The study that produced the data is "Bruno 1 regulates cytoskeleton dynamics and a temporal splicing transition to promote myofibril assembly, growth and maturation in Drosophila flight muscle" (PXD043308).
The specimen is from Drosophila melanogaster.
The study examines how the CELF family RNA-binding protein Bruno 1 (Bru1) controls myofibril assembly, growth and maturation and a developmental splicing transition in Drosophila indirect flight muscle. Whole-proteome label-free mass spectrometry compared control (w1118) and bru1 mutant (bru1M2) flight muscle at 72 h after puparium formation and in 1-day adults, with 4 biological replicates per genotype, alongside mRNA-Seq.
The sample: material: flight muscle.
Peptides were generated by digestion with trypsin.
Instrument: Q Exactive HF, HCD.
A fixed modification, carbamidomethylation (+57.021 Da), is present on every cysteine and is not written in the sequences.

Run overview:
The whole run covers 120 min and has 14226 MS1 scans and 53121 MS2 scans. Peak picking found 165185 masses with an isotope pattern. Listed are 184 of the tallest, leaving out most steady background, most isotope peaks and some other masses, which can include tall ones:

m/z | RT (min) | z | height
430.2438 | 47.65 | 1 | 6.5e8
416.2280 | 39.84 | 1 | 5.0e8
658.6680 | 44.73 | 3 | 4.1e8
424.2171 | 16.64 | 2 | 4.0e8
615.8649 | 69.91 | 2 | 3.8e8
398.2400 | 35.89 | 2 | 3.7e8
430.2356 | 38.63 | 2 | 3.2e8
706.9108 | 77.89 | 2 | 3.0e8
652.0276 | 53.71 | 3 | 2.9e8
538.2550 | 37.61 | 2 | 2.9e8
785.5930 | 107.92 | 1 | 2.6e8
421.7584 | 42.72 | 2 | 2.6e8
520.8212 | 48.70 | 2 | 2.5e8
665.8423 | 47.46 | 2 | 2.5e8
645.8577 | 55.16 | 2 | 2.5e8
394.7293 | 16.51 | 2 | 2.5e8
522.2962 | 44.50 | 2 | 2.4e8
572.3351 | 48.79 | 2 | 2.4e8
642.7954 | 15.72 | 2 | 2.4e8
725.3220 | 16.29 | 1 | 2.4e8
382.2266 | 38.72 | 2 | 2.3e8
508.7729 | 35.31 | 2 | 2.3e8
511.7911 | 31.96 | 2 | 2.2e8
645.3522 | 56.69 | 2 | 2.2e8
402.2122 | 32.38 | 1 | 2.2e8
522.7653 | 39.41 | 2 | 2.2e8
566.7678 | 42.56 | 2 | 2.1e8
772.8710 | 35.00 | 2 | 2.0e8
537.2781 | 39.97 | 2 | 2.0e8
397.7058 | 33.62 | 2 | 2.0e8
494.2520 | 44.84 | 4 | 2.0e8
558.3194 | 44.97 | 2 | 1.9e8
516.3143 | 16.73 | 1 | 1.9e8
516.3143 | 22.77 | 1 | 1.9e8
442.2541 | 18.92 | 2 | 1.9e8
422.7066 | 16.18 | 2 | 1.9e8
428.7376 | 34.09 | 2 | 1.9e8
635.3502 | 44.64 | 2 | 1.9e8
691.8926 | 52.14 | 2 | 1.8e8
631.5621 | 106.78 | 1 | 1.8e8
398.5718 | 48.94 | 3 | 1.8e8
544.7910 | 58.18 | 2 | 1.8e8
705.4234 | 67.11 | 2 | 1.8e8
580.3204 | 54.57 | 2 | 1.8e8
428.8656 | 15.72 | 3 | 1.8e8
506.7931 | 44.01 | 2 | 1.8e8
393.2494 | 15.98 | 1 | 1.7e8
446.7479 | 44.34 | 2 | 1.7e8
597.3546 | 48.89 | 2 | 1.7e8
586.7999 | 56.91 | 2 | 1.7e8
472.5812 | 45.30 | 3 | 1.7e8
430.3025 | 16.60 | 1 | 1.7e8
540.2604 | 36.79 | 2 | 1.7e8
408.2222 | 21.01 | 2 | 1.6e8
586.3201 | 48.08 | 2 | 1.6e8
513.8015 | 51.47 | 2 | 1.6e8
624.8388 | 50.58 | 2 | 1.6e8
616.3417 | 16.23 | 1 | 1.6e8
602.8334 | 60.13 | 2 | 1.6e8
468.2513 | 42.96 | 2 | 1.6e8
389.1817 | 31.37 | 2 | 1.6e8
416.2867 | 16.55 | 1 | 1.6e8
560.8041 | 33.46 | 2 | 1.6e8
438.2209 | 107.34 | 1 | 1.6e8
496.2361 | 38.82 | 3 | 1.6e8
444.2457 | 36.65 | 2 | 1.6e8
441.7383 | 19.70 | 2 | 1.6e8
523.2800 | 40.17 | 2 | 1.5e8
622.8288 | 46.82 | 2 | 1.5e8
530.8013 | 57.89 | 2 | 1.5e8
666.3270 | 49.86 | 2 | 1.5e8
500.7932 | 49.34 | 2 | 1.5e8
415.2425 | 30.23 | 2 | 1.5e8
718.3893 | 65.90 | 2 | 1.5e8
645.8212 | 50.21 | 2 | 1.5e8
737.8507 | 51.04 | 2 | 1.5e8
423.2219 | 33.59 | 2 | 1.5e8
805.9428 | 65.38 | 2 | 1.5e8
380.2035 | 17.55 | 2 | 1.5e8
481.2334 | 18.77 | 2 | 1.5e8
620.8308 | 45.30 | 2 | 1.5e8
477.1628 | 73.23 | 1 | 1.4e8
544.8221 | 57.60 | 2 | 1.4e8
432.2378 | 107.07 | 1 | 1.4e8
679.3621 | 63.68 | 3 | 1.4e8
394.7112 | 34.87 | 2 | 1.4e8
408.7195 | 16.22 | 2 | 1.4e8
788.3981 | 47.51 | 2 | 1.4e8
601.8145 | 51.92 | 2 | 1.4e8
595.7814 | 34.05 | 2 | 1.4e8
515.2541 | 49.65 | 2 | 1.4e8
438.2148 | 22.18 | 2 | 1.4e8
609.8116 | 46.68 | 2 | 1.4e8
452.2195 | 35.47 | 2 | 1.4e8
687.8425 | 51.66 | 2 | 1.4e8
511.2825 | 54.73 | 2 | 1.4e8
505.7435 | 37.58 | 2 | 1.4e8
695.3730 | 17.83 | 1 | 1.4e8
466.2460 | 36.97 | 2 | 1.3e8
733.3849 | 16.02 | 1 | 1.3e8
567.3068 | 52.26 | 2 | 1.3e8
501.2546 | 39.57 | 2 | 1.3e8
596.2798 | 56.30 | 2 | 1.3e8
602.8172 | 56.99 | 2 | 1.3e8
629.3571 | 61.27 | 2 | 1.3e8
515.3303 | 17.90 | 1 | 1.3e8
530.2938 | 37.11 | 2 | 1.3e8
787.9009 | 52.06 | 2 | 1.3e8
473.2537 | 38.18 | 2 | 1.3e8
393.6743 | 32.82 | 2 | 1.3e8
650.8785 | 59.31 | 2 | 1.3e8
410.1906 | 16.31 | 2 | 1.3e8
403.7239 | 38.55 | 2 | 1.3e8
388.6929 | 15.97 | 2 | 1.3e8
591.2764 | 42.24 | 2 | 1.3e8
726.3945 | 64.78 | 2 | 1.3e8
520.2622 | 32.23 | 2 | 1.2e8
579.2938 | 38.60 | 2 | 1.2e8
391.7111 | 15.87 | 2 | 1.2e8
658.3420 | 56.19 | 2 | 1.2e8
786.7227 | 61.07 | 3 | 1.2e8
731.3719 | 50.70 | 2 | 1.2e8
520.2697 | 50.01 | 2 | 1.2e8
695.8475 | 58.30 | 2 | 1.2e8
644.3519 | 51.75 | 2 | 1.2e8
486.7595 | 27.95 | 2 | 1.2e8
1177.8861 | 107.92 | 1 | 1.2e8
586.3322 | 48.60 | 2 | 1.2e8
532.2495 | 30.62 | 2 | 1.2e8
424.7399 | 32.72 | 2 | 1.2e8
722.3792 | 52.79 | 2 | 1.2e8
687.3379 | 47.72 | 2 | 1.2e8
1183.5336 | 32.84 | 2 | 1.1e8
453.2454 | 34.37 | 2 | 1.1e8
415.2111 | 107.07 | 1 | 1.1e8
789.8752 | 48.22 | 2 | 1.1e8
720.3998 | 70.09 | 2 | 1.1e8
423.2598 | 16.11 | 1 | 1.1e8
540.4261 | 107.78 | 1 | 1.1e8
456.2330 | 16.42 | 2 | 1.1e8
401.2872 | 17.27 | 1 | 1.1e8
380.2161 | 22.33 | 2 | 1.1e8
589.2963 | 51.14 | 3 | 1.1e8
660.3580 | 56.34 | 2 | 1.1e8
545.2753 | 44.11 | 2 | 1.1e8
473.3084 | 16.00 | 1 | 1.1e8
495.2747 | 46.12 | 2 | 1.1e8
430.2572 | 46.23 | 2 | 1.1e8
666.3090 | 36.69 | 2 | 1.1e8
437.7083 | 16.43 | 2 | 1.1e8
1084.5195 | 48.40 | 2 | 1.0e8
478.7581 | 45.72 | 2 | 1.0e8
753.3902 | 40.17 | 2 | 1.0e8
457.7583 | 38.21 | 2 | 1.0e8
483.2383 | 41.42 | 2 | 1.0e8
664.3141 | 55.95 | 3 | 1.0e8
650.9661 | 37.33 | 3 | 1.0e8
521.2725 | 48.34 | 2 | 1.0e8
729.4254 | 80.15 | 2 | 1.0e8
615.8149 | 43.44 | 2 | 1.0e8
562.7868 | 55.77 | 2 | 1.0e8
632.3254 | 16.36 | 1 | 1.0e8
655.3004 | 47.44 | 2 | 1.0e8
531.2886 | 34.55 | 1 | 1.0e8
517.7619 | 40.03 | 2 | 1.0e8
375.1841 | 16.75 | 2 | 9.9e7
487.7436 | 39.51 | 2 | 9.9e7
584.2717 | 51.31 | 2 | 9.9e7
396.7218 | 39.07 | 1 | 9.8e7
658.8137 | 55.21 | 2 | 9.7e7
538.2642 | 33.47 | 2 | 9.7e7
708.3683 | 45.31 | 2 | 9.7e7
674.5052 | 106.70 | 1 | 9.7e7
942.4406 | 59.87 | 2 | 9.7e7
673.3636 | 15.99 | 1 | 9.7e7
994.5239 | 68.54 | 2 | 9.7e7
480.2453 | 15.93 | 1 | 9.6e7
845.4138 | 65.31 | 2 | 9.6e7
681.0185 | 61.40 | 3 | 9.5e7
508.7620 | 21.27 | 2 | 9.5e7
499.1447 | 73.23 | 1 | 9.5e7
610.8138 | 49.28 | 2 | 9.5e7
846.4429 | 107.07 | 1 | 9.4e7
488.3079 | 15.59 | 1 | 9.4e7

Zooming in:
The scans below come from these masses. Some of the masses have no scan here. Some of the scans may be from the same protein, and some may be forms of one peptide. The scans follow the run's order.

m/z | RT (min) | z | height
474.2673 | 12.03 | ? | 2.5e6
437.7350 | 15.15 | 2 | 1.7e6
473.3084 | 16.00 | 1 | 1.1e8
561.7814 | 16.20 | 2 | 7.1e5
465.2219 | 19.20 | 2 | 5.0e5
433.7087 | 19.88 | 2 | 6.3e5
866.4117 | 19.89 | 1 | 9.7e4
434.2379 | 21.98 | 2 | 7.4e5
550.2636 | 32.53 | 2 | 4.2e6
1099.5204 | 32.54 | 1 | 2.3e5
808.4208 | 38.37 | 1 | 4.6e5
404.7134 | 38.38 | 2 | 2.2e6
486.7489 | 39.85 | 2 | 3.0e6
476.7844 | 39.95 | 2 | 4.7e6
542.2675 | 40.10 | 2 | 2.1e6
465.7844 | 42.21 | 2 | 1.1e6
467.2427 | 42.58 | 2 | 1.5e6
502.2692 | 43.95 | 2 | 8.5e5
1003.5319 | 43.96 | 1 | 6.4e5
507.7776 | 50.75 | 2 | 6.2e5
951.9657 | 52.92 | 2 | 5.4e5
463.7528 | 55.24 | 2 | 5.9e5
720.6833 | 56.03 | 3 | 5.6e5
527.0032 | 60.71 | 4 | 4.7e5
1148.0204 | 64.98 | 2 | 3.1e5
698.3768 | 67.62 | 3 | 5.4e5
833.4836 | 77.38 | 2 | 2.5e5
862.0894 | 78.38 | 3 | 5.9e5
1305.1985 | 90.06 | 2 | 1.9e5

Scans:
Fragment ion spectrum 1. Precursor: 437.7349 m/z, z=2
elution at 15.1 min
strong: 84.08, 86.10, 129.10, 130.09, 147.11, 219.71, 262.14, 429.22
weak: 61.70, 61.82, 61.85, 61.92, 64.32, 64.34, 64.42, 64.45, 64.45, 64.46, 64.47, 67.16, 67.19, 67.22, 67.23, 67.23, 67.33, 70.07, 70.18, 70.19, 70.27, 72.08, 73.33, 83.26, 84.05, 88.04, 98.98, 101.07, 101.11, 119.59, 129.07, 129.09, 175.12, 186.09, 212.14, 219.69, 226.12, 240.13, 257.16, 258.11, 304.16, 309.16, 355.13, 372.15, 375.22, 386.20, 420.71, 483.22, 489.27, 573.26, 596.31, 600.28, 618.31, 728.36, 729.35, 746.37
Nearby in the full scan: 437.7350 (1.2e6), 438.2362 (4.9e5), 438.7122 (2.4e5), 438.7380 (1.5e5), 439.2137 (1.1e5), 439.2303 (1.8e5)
Peak annotations: 147.11 (y1); 262.14 (y2); 375.22 (y3); 489.27 (y4); 618.31 (y5); 746.37 (y6); 257.16 (b2); 386.20 (b3); 728.36 (b6); 129.10 (y1-H2O); 130.09 (y1-NH3); 729.35 (y6-NH3); 240.13 (b2-NH3); 483.22 (b4-NH3); 596.31 (b5-NH3); 101.11 (a1); 429.22 (precursor-NH3++); 372.15 (internal QEN); 84.05 (immonium E-H2O); 84.08 (immonium K-NH3); 86.10 (immonium L/I); 88.04 (immonium D); 101.07 (immonium Q)
Putative peptide: KQENLDK
ID confidence: 0.99
Protein: FI04487p (Kyat, Q8SXC2)

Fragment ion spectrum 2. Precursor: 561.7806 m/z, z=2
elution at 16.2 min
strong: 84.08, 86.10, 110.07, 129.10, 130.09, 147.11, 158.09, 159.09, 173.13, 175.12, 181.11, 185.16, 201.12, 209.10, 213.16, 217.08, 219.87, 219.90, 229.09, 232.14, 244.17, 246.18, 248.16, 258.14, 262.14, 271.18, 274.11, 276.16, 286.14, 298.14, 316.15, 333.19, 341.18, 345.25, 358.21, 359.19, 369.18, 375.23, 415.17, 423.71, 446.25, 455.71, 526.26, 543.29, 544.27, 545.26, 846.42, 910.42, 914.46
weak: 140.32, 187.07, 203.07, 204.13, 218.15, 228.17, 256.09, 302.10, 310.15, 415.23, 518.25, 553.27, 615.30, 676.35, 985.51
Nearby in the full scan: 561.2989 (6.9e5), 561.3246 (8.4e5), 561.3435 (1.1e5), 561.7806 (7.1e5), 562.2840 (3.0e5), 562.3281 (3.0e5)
Peak annotations: 147.11 (y1); 248.16 (y2); 676.35 (y6); 914.46 (y8); 985.51 (y9); 209.10 (b2); 310.15 (b3); 518.25 (b5); 129.10 (y1-H2O); 130.09 (y1-NH3); 359.19 (y3-H2O); 181.11 (a2); 553.27 (precursor-NH3++); 84.08 (immonium K-NH3); 86.10 (immonium L/I); 110.07 (immonium H)
Putative peptide: HATHAIDETK
ID confidence: 0.99
Protein: Ankyrin repeat and KH domain-containing protein mask (mask, Q9VCA8)

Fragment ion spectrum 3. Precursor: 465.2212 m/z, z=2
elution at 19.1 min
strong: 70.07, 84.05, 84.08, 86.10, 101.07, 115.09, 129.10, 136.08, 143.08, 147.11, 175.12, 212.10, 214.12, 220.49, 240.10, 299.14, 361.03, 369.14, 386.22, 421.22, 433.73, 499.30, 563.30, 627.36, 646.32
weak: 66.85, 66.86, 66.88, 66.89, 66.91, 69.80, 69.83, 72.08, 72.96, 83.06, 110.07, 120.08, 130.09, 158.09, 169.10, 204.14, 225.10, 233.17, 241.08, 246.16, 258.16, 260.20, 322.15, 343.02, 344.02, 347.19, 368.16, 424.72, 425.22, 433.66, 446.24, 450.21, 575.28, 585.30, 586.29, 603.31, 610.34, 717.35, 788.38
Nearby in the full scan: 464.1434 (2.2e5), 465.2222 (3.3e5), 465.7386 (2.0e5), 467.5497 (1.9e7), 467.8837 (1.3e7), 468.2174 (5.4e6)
Peak annotations: 147.11 (y1); 347.19 (y3); 603.31 (y5); 129.10 (y1-H2O); 130.09 (y1-NH3); 585.30 (y5-H2O); 586.29 (y5-NH3); 299.14 (a2); 84.05 (immonium E-H2O); 84.08 (immonium K-NH3); 101.07 (immonium Q); 136.08 (immonium Y)
Putative peptide: YYQQAEK
ID confidence: 0.45
Alternative assignments: something else (confidence 0.55)
Protein: Xaa-Pro aminopeptidase ApepP (ApepP, Q9VJG0), if the peptide is right

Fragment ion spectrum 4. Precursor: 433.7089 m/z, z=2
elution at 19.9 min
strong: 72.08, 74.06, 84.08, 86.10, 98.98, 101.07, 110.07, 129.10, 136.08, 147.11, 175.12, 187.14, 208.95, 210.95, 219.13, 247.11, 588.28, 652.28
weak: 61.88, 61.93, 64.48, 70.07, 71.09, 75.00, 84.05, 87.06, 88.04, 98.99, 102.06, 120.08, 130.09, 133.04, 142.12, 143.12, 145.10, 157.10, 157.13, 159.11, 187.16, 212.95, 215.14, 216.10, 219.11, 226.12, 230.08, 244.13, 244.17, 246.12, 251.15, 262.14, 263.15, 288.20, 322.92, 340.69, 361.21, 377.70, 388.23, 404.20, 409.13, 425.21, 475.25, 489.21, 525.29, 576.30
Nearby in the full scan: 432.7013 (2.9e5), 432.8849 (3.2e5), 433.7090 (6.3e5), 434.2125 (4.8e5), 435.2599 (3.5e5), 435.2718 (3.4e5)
Peak annotations: 147.11 (y1); 244.17 (y2); 404.20 (y3); 652.28 (y5); 215.14 (b2); 129.10 (y1-H2O); 130.09 (y1-NH3); 588.28 (y5-CH4SO); 74.06 (a1); 187.14 (a2); 70.07 (immonium P); 84.08 (immonium K-NH3); 86.10 (immonium L/I); 133.04 (immonium C(cam))
Putative peptide: TITM[+15.9949]CPK
ID confidence: 0.99
Protein: Xaa-Pro aminopeptidase ApepP (ApepP, Q9VJG0)

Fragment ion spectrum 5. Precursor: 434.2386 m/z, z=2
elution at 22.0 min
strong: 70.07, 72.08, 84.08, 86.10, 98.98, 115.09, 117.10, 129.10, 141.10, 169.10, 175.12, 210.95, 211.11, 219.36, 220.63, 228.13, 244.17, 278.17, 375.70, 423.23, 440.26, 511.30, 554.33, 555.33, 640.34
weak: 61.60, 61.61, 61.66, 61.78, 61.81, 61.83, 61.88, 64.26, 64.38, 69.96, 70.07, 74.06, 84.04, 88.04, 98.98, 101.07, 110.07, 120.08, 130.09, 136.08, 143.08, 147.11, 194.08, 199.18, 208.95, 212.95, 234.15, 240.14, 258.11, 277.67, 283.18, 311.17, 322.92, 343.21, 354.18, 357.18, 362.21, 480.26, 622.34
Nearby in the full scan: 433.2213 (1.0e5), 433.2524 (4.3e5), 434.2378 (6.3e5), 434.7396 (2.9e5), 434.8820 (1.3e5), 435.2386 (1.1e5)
Peak annotations: 175.12 (y1); 343.21 (y3); 440.26 (y4); 220.63 (y4++); 511.30 (y5); 640.34 (y6); 228.13 (b2); 357.18 (b3); 423.23 (y4-NH3); 622.34 (y6-H2O); 375.70 (y7-H2O++); 211.11 (b2-NH3); 141.10 (internal AP-CO); 169.10 (internal AP); 258.11 (internal QE); 70.07 (immonium P); 72.08 (immonium V); 84.04 (immonium E-H2O); 101.07 (immonium Q)
Putative peptide: VQEAPPAR
ID confidence: 0.99
Protein: COP9 signalosome complex subunit 8 (CSN8, Q7KTH8)

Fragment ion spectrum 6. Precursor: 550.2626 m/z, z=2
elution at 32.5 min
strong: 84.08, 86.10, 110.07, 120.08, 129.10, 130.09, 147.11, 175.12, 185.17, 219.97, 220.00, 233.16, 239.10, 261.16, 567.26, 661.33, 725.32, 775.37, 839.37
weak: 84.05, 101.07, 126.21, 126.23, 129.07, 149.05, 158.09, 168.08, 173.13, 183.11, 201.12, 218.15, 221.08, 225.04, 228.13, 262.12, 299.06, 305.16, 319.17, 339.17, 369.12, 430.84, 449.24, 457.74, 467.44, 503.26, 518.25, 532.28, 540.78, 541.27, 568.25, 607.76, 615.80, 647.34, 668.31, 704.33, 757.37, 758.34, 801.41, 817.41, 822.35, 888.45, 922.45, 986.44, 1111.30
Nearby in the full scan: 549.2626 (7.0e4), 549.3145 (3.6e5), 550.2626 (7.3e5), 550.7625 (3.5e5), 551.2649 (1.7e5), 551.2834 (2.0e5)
Peak annotations: 175.12 (y1); 319.17 (y3); 567.26 (y5); 668.31 (y6); 725.32 (y7); 839.37 (y8); 986.44 (y9); 261.16 (b2); 158.09 (y1-NH3); 503.26 (y5-CH4SO); 661.33 (y7-CH4SO); 775.37 (y8-CH4SO); 822.35 (y8-NH3); 233.16 (a2); 262.12 (internal FN); 86.10 (immonium L/I); 120.08 (immonium F)
Putative peptide: IFNGTTM[+15.9949]SGR
ID confidence: 0.99
Protein: Neb-cGP, isoform A (Neb-cGP, Q9W2U8)

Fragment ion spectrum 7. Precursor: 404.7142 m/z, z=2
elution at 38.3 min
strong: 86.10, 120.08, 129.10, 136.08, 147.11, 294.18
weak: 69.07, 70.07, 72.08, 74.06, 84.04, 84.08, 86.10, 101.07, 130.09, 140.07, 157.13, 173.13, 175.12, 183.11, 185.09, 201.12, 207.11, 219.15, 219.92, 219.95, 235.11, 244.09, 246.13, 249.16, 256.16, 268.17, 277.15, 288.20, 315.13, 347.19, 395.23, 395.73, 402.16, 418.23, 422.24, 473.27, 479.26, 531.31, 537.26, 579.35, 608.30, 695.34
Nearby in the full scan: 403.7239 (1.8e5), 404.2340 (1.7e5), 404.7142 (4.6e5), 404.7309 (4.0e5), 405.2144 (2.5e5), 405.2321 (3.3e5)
Peak annotations: 147.11 (y1); 294.18 (y2); 422.24 (y3); 608.30 (y5); 695.34 (y6); 201.12 (b2); 129.10 (y1-H2O); 130.09 (y1-NH3); 277.15 (y2-NH3); 183.11 (b2-H2O); 173.13 (a2); 244.09 (internal DQ); 315.13 (internal ADQ); 402.16 (internal SADQ); 84.04 (immonium Q-NH3); 84.08 (immonium K-NH3); 86.10 (immonium L/I); 101.07 (immonium Q); 120.08 (immonium F)
Putative peptide: ISADQFK
ID confidence: 0.90
Alternative assignments: LSEQGFK (confidence 0.05)
Another sequence also explains some of the peaks.
Protein: MIP28909p (CG40451-RA, E8NH43)

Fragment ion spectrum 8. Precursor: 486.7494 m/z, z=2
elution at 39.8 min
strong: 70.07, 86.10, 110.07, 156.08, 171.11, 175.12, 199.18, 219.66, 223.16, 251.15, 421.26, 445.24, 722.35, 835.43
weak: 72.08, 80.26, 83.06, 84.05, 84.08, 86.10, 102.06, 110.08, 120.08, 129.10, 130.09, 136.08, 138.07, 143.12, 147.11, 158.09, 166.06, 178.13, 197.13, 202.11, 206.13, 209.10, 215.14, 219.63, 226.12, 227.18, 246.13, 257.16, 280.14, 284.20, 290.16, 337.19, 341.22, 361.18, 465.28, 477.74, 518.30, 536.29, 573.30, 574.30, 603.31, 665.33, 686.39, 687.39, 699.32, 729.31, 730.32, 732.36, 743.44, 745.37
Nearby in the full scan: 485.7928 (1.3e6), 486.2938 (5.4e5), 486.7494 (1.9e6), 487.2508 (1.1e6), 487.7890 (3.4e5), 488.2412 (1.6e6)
Peak annotations: 175.12 (y1); 421.26 (y3); 536.29 (y4); 665.33 (y5); 722.35 (y6); 835.43 (y7); 251.15 (b2); 699.32 (b6); 158.09 (y1-NH3); 257.16 (y2-NH3); 290.16 (b3-H2O); 223.16 (a2); 477.74 (precursor-H2O++); 143.12 (internal LG-CO); 171.11 (internal LG); 72.08 (immonium V); 84.05 (immonium E-H2O); 86.10 (immonium L/I); 102.06 (immonium E); 110.07 (immonium H); 120.08 (immonium F)
Putative peptide: HLGEDFVR
ID confidence: 0.99
Protein: FI04487p (Kyat, Q8SXC2)

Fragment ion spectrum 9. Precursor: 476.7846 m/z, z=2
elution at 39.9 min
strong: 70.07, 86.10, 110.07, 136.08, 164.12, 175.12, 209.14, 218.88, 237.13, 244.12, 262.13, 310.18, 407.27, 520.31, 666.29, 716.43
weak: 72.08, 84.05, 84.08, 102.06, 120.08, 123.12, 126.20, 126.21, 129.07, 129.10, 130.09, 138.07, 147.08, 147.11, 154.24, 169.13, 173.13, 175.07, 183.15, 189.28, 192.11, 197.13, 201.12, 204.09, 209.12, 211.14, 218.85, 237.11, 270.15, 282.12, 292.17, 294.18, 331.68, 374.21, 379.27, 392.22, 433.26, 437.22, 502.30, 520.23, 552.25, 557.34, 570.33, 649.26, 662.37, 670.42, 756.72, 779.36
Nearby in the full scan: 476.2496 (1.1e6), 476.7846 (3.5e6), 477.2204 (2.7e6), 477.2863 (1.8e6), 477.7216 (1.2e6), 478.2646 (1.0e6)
Peak annotations: 147.11 (y1); 310.18 (y2); 520.31 (y4); 716.43 (y6); 237.13 (b2); 433.26 (b4); 129.10 (y1-H2O); 130.09 (y1-NH3); 292.17 (y2-H2O); 502.30 (y4-H2O); 209.14 (a2); 169.13 (internal VP-CO); 183.15 (internal PI-CO); 197.13 (internal VP); 211.14 (internal PI); 294.18 (internal PVP); 374.21 (internal PIY); 407.27 (internal PVPI); 570.33 (internal PVPIY); 70.07 (immonium P); 72.08 (immonium V); 84.08 (immonium K-NH3); 86.10 (immonium L/I); 110.07 (immonium H); 136.08 (immonium Y)
Putative peptide: HVPVPIYK
ID confidence: 0.95
Protein: MIP13653p (Dmel\CG14752, A1Z7G2)
Likely co-fragmented peptide: SSLNDFDR (2+, m/z 477.22): 175.07 (b2); 175.12 (y1); 437.22 (y3); 552.25 (y4); 666.29 (y5); 779.36 (y6)

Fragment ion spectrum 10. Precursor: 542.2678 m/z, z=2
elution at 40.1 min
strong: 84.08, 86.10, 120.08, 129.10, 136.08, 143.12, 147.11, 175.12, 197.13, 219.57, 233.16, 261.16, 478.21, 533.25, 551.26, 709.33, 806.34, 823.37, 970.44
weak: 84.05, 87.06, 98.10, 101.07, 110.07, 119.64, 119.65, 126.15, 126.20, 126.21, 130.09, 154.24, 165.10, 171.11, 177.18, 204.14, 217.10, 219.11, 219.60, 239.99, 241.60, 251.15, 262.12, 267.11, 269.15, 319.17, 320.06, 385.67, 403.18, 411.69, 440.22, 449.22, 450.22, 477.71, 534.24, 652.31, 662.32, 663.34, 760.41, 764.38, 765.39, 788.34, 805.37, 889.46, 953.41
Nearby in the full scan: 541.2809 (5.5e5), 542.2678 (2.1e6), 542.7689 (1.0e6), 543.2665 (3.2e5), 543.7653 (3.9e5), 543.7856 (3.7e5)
Against scan 6, this peptide measures about 15.99 Da lighter. Shared peaks include that scan's b2, y1 and y3. Moved by the same mass: that scan's y5 to 551.26, y6 to 652.31, y7 to 709.33, y8 to 823.37, y9 to 970.44.
Peak annotations: 175.12 (y1); 319.17 (y3); 450.22 (y4); 551.26 (y5); 652.31 (y6); 709.33 (y7); 823.37 (y8); 970.44 (y9); 261.16 (b2); 533.25 (y5-H2O); 805.37 (y8-H2O); 806.34 (y8-NH3); 403.18 (y8-H2O++); 953.41 (y9-NH3); 233.16 (a2); 262.12 (internal FN); 86.10 (immonium L/I); 87.06 (immonium N); 120.08 (immonium F)
Putative peptide: IFNGTTMSGR
ID confidence: 0.99
Protein: Neb-cGP, isoform A (Neb-cGP, Q9W2U8)

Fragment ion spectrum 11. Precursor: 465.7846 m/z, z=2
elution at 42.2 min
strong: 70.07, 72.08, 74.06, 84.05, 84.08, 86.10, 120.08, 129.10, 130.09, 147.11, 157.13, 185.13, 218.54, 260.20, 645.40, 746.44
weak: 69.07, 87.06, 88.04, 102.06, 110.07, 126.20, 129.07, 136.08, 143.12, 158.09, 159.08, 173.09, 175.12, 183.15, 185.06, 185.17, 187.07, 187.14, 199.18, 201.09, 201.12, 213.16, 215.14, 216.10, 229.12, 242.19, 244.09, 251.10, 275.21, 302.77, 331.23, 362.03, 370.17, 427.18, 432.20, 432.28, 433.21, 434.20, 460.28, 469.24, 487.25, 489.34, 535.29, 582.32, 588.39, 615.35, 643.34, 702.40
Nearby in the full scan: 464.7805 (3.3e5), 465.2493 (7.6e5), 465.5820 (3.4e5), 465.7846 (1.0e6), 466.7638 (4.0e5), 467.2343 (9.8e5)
Peak annotations: 147.11 (y1); 260.20 (y2); 331.23 (y3); 432.28 (y4); 645.40 (y7); 746.44 (y8); 185.13 (b2); 129.10 (y1-H2O); 130.09 (y1-NH3); 242.19 (y2-H2O); 582.32 (b7-H2O); 157.13 (a2); 159.08 (internal TG); 173.09 (internal TA); 187.14 (internal IT-CO); 201.12 (internal VT); 215.14 (internal IT); 216.10 (internal TGG); 72.08 (immonium V); 74.06 (immonium T); 84.08 (immonium K-NH3); 86.10 (immonium L/I)
Putative peptide: AITGGVTALK
ID confidence: 0.99
Protein: IP12874p (Dmel\CG14257, Q9VB83)

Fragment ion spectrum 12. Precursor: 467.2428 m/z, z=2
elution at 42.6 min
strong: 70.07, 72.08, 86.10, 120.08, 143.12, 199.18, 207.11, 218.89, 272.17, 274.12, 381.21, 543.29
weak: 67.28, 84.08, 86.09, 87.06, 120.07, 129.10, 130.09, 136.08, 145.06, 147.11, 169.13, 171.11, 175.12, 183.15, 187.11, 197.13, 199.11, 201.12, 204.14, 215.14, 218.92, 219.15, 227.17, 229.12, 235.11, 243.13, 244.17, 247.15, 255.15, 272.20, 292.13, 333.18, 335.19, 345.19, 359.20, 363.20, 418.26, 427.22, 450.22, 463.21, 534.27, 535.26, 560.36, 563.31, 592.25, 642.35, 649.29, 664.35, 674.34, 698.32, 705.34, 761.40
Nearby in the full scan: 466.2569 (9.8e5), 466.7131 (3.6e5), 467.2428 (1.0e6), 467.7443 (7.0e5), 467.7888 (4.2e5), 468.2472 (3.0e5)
Peak annotations: 175.12 (y1); 272.17 (y2); 543.29 (y5); 642.35 (y6); 145.06 (b2); 292.13 (b3); 255.15 (y2-NH3); 274.12 (b3-H2O); 207.11 (internal SF-CO); 219.15 (internal FV-CO); 235.11 (internal SF); 247.15 (internal FV); 70.07 (immonium P); 72.08 (immonium V); 120.08 (immonium F)
Putative peptide: GSFVGVDPR
ID confidence: 0.98
Protein: Xaa-Pro aminopeptidase ApepP (ApepP, Q9VJG0)

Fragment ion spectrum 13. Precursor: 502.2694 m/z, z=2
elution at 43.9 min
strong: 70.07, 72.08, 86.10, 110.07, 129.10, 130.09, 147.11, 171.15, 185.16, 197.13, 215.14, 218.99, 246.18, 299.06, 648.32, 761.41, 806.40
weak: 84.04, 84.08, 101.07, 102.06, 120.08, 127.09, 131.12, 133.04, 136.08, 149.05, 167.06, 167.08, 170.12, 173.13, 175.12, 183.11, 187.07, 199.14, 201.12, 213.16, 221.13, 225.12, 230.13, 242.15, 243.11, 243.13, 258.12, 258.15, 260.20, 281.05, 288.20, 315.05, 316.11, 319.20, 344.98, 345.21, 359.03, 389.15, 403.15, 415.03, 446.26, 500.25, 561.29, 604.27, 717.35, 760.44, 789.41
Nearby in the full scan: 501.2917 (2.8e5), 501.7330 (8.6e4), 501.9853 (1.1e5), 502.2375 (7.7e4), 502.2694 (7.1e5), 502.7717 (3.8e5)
Peak annotations: 147.11 (y1); 246.18 (y2); 446.26 (y4); 561.29 (y5); 648.32 (y6); 761.41 (y7); 243.13 (b2); 129.10 (y1-H2O); 130.09 (y1-NH3); 225.12 (b2-H2O); 102.06 (a1); 215.14 (a2); 173.13 (internal LS-CO); 183.11 (internal LS-H2O); 187.07 (internal DA); 201.12 (internal LS); 316.11 (internal DAE); 403.15 (internal SDAE); 72.08 (immonium V); 84.04 (immonium E-H2O); 84.08 (immonium K-NH3); 86.10 (immonium L/I)
Putative peptide: ELLSDAEVK
ID confidence: 0.99
Protein: Xaa-Pro aminopeptidase ApepP (ApepP, Q9VJG0)

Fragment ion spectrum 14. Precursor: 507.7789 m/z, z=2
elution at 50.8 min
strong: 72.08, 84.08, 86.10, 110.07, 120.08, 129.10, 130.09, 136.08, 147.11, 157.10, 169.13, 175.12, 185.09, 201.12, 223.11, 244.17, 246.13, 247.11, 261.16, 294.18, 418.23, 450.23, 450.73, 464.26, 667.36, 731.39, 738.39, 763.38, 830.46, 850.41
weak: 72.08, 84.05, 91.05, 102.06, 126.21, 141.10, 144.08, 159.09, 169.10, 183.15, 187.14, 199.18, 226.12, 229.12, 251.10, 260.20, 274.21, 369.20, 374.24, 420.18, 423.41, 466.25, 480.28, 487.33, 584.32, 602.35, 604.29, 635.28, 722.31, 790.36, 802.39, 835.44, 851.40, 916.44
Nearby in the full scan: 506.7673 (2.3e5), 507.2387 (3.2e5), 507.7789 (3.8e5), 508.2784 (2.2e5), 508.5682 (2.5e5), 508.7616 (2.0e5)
Peak annotations: 147.11 (y1); 261.16 (y2); 374.24 (y3); 487.33 (y4); 244.17 (y4++); 602.35 (y5); 731.39 (y6); 830.46 (y7); 464.26 (y8++); 185.09 (b2); 129.10 (y1-H2O); 130.09 (y1-NH3); 157.10 (a2); 201.12 (internal VE-CO); 229.12 (internal VE); 72.08 (immonium V); 84.05 (immonium E-H2O); 84.08 (immonium K-NH3); 86.10 (immonium L/I); 102.06 (immonium E)
Putative peptide: SPVEDLLNK
ID confidence: 0.99
Protein: COP9 signalosome complex subunit 8 (CSN8, Q7KTH8)

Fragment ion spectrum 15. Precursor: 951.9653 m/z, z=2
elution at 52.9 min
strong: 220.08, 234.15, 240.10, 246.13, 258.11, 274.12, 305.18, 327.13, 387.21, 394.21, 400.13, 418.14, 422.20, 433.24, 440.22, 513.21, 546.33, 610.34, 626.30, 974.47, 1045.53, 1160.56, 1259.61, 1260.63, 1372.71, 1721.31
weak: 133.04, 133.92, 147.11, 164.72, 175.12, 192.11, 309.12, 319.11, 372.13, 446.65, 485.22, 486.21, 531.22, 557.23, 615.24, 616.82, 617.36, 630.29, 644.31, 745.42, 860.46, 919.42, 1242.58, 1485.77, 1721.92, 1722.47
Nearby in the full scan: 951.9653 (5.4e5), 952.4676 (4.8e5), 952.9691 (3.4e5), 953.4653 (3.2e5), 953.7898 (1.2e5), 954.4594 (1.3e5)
Peak annotations: 147.11 (y1); 234.15 (y2); 305.18 (y3); 433.24 (y5); 546.33 (y6); 617.36 (y7); 745.42 (y8); 860.46 (y9); 974.47 (y10); 1045.53 (y11); 1160.56 (y12); 1259.61 (y13); 1372.71 (y14); 1485.77 (y15); 258.11 (b2); 418.14 (b3); 531.22 (b4); 644.31 (b5); 1242.58 (y13-NH3); 240.10 (b2-H2O); 400.13 (b3-H2O); 513.21 (b4-H2O); 626.30 (b5-H2O); 246.13 (internal CI-CO); 274.12 (internal CI); 387.21 (internal CIL); 133.04 (immonium C(cam))
Putative peptide: EQCILVDANDQAIGAASK
ID confidence: 0.99
Protein: isopentenyl-diphosphate Delta-isomerase (CG5919-RA, B5RIJ6)

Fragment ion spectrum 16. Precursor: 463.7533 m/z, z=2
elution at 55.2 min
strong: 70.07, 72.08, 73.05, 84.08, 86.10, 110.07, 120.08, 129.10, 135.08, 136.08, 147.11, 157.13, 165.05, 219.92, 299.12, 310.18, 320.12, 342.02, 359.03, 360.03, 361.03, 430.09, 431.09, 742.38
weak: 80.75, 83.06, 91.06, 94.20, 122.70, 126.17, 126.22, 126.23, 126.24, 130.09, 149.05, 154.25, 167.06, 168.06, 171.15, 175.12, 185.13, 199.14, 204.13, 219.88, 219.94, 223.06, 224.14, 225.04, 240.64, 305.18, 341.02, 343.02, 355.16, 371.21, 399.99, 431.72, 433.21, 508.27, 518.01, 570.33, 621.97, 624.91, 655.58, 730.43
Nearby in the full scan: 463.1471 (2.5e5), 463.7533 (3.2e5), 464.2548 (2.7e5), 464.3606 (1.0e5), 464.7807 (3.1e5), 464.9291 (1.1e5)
Peak annotations: 147.11 (y1); 310.18 (y2); 570.33 (y4); 742.38 (y6); 185.13 (b2); 129.10 (y1-H2O); 130.09 (y1-NH3); 224.14 (b3-H2O); 157.13 (a2); 320.12 (internal GDF); 433.21 (internal LGDF); 84.08 (immonium K-NH3); 86.10 (immonium L/I); 120.08 (immonium F); 136.08 (immonium Y)
Putative peptide: ALGDFIYK
ID confidence: 0.90
Protein: protein-serine/threonine phosphatase (Ppm1, Q9W0Q0)

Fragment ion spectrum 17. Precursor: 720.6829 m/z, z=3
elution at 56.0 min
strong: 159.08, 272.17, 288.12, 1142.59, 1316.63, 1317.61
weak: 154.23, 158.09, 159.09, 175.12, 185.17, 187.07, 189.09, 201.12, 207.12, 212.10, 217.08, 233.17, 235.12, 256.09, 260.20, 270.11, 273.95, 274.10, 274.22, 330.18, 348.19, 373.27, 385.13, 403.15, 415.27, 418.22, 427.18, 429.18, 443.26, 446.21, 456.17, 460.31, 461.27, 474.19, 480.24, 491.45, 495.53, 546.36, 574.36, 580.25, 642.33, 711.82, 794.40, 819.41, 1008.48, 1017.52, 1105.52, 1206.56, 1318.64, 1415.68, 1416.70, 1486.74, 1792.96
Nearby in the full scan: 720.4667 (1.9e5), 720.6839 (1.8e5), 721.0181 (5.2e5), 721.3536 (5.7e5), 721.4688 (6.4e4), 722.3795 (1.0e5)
Peak annotations: 175.12 (y1); 272.17 (y2); 1142.59 (y10); 794.40 (y14++); 187.07 (b2); 274.10 (b3); 403.15 (b4); 474.19 (b5); 158.09 (y1-NH3); 256.09 (b3-H2O); 385.13 (b4-H2O); 456.17 (b5-H2O); 159.08 (a2); 189.09 (internal SE-CO); 207.12 (internal PH-CO); 212.10 (internal PN); 217.08 (internal SE); 235.12 (internal PH); 270.11 (internal ASE-H2O); 288.12 (internal ASE)
Putative peptide: DASEAVPNPHPDLFVSPDPR
ID confidence: 0.90
Protein: GH14121p (Dmel\CG8043, Q9VHN4)

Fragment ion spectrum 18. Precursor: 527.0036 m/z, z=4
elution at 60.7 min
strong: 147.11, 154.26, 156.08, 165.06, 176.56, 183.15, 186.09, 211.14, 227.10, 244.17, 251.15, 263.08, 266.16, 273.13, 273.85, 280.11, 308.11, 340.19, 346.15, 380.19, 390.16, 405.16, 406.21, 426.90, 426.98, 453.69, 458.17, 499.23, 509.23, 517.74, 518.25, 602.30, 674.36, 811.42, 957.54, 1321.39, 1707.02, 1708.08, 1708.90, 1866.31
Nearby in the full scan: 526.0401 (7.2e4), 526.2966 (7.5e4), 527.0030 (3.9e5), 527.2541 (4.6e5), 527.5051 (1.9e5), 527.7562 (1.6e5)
Peak annotations: 147.11 (y1); 674.36 (y6); 811.42 (y7); 406.21 (y7++); 308.11 (b2); 405.16 (b3); 518.25 (b4); 266.16 (y2-H2O); 280.11 (a2); 340.19 (internal PLE)
Putative peptide: CFPLEANADYLHGVSFHK
ID confidence: 0.90
Protein: GH14121p (Dmel\CG8043, Q9VHN4)

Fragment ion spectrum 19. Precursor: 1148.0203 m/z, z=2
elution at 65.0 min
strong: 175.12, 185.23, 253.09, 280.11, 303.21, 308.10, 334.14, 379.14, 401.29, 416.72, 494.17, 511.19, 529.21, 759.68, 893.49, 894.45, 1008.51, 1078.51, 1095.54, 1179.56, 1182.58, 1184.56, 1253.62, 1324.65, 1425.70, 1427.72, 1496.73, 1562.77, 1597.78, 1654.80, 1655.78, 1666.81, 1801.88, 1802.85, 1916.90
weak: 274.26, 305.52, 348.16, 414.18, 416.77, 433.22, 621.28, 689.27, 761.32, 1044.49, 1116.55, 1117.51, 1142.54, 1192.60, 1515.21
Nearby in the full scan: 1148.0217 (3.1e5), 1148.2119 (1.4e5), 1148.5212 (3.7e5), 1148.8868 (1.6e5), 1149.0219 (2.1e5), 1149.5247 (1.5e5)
Peak annotations: 175.12 (y1); 401.29 (y3); 893.49 (y7); 1008.51 (y8); 1095.54 (y9); 1182.58 (y10); 1253.62 (y11); 1324.65 (y12); 1425.70 (y13); 1496.73 (y14); 1597.78 (y15); 1654.80 (y16); 1801.88 (y17); 1916.90 (y18); 308.10 (b2); 379.14 (b3); 494.17 (b4); 1078.51 (y9-NH3); 280.11 (a2); 334.14 (internal FAD)
Putative peptide: CFADFGTATAASSDNSYQLLR
ID confidence: 0.99
Protein: GH14121p (Dmel\CG8043, Q9VHN4)

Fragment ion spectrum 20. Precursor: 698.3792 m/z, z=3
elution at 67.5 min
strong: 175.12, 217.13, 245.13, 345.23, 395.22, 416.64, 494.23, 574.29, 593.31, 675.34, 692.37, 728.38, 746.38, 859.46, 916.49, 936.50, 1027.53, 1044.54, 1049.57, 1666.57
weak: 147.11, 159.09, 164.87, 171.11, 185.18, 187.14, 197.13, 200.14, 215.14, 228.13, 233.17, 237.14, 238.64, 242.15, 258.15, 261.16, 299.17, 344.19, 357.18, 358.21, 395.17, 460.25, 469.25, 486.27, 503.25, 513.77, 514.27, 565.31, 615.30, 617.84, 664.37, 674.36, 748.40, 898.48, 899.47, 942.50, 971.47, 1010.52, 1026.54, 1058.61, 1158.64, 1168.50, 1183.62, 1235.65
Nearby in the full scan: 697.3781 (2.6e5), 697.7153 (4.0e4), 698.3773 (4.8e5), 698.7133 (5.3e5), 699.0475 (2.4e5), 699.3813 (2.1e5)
Peak annotations: 175.12 (y1); 345.23 (y3); 460.25 (y4); 574.29 (y5); 675.34 (y6); 746.38 (y7); 859.46 (y8); 916.49 (y9); 1044.54 (y10); 237.14 (b2); 494.23 (b5); 593.31 (b6); 692.37 (b7); 395.22 (b8++); 936.50 (b9); 1049.57 (b10); 617.84 (b12++); 728.38 (y7-H2O); 898.48 (y9-H2O); 899.47 (y9-NH3); 1026.54 (y10-H2O); 1027.53 (y10-NH3); 513.77 (y10-H2O++); 514.27 (y10-NH3++); 565.31 (a6); 171.11 (internal GL); 197.13 (internal VP); 217.13 (internal PF-CO); 233.17 (internal FL-CO); 242.15 (internal LQ); 245.13 (internal PF); 261.16 (internal FL); 299.17 (internal LQG); 357.18 (internal GAEV); 358.21 (internal PFL); 395.17 (internal HGAE); 486.27 (internal PFLQ)
Putative peptide: VHGAEVVPFLQGLATNDVAR
ID confidence: 0.99
Protein: GH14121p (Dmel\CG8043, Q9VHN4)

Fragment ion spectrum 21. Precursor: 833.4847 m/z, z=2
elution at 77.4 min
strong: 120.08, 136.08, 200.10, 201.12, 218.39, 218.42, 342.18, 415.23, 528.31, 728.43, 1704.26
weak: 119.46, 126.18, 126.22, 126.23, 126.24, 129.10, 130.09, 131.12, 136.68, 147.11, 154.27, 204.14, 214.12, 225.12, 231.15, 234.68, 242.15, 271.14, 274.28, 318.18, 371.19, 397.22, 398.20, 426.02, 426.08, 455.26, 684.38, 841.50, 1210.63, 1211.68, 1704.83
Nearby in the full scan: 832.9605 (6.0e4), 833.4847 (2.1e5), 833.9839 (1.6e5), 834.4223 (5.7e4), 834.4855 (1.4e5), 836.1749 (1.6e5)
Peak annotations: 147.11 (y1); 204.14 (y2); 318.18 (y3); 415.23 (y4); 528.31 (y5); 728.43 (y7); 841.50 (y8); 1211.68 (y11); 214.12 (b3); 342.18 (b4); 455.26 (b5); 129.10 (y1-H2O); 130.09 (y1-NH3); 397.22 (y4-H2O); 398.20 (y4-NH3); 271.14 (internal AAQ); 371.19 (internal LQE)
Putative peptide: AAAQLQEILSLLPNGK
ID confidence: 0.99
Protein: IP12874p (Dmel\CG14257, Q9VB83)

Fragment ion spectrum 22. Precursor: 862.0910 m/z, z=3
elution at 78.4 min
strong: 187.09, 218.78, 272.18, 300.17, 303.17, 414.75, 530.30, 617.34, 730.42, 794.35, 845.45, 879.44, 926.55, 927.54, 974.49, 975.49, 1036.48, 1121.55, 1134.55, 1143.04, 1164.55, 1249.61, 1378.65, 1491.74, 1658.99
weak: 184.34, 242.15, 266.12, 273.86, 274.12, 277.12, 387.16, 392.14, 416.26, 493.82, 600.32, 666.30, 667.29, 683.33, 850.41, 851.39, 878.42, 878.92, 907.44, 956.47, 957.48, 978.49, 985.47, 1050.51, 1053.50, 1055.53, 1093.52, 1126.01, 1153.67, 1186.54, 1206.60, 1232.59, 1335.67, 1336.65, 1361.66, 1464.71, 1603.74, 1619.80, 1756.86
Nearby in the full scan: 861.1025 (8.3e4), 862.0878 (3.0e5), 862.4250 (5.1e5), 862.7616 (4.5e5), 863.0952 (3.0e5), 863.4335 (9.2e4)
Peak annotations: 303.17 (y2); 416.26 (y3); 530.30 (y4); 617.34 (y5); 730.42 (y6); 845.45 (y7); 974.49 (y8); 1121.55 (y9); 1249.61 (y10); 1378.65 (y11); 1491.74 (y12); 1619.80 (y13); 1756.86 (y14); 878.92 (y14++); 1143.04 (y18++); 300.17 (b2); 1093.52 (b8); 1206.60 (b9); 1335.67 (b10); 600.32 (y5-NH3); 956.47 (y8-H2O); 1232.59 (y10-NH3); 1134.55 (y18-NH3++); 272.18 (a2); 242.15 (internal QL); 266.12 (internal HQ); 277.12 (internal FE); 392.14 (internal FED); 957.48 (y8-H2O 13C)
Putative peptide: LWWDNLHQLEQFEDLSNIQR
ID confidence: 0.99
Protein: isopentenyl-diphosphate Delta-isomerase (CG5919-RA, B5RIJ6)

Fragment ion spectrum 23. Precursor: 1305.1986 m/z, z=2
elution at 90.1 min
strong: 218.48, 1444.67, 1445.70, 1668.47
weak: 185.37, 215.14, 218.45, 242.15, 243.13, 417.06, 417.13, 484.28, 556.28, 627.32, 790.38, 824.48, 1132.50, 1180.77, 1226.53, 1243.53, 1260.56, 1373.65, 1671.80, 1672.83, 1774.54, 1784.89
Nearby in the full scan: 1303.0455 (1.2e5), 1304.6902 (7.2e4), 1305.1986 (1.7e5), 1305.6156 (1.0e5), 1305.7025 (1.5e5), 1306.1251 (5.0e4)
Peak annotations: 556.28 (y4); 627.32 (y5); 790.38 (y6); 1132.50 (y9); 1260.56 (y10); 1373.65 (y11); 1444.67 (y12); 1671.80 (y14); 1784.89 (y15); 243.13 (b2); 484.28 (b4); 824.48 (b7); 1243.53 (y10-NH3); 215.14 (a2)
Putative peptide: ELIQLNLLNIALQNNNYADFFK as its M+1 isotope
ID confidence: 0.99
Protein: COP9 signalosome complex subunit 8 (CSN8, Q7KTH8)

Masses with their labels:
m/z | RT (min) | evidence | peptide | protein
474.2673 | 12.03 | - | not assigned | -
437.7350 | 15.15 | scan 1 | KQENLDK | Kyat
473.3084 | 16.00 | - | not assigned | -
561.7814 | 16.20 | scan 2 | HATHAIDETK | mask
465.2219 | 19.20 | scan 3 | YYQQAEK (only a guess) | ApepP, if the peptide is right
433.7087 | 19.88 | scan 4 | TITM[+15.9949]CPK | ApepP
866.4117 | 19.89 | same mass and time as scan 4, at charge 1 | TITM[+15.9949]CPK | ApepP
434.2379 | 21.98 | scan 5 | VQEAPPAR | CSN8
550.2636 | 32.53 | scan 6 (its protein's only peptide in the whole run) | IFNGTTM[+15.9949]SGR | Neb-cGP (rests on one peptide)
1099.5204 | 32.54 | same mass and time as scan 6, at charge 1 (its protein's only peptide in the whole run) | IFNGTTM[+15.9949]SGR | Neb-cGP (rests on one peptide)
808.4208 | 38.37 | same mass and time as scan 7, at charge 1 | ISADQFK | MIP28909p (E8NH43)
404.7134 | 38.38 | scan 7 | ISADQFK | MIP28909p (E8NH43)
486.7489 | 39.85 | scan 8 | HLGEDFVR | Kyat
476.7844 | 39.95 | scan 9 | HVPVPIYK | MIP13653p (A1Z7G2)
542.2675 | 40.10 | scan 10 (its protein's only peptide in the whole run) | IFNGTTMSGR | Neb-cGP (rests on one peptide)
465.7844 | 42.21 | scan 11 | AITGGVTALK | IP12874p (Q9VB83)
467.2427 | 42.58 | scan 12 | GSFVGVDPR | ApepP
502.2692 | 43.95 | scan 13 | ELLSDAEVK | ApepP
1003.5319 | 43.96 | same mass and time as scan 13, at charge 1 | ELLSDAEVK | ApepP
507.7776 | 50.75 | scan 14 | SPVEDLLNK | CSN8
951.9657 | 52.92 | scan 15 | EQCILVDANDQAIGAASK | isopentenyl-diphosphate Delta-isomerase (B5RIJ6)
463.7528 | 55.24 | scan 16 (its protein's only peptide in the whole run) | ALGDFIYK | Ppm1 (rests on one peptide)
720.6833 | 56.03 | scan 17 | DASEAVPNPHPDLFVSPDPR | GH14121p (Q9VHN4)
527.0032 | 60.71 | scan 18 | CFPLEANADYLHGVSFHK | GH14121p (Q9VHN4)
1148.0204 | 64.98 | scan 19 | CFADFGTATAASSDNSYQLLR | GH14121p (Q9VHN4)
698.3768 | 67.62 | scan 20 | VHGAEVVPFLQGLATNDVAR | GH14121p (Q9VHN4)
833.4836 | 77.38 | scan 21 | AAAQLQEILSLLPNGK | IP12874p (Q9VB83)
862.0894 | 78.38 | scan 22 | LWWDNLHQLEQFEDLSNIQR | isopentenyl-diphosphate Delta-isomerase (B5RIJ6)
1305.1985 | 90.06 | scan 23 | ELIQLNLLNIALQNNNYADFFK as its M+1 isotope | CSN8

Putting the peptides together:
- Scans 1 and 8: 2 peptides of FI04487p (Kyat, Q8SXC2). These scans cover residues 422-429 and 435-441 of its 450 residues.
- Scans 4, 12 and 13: 3 peptides of Xaa-Pro aminopeptidase ApepP (ApepP, Q9VJG0). These scans cover residues 114-122, 555-561 and 569-577 of its 613 residues. Scan 3 may belong here too.
- Scans 5, 14 and 23: 3 peptides of COP9 signalosome complex subunit 8 (CSN8, Q7KTH8). These scans cover residues 60-81, 93-101 and 157-164 of its 182 residues.
- Scans 11 and 21: 2 peptides of IP12874p (Dmel\CG14257, Q9VB83). These scans cover residues 124-133 and 312-327 of its 547 residues.
- Scans 15 and 22: 2 peptides of isopentenyl-diphosphate Delta-isomerase (CG5919-RA, B5RIJ6). These scans cover residues 75-92 and 262-281 of its 282 residues.
- Scans 17, 18, 19 and 20: 4 peptides of GH14121p (Dmel\CG8043, Q9VHN4). These scans cover residues 51-70, 150-169, 191-211 and 228-245 of its 348 residues.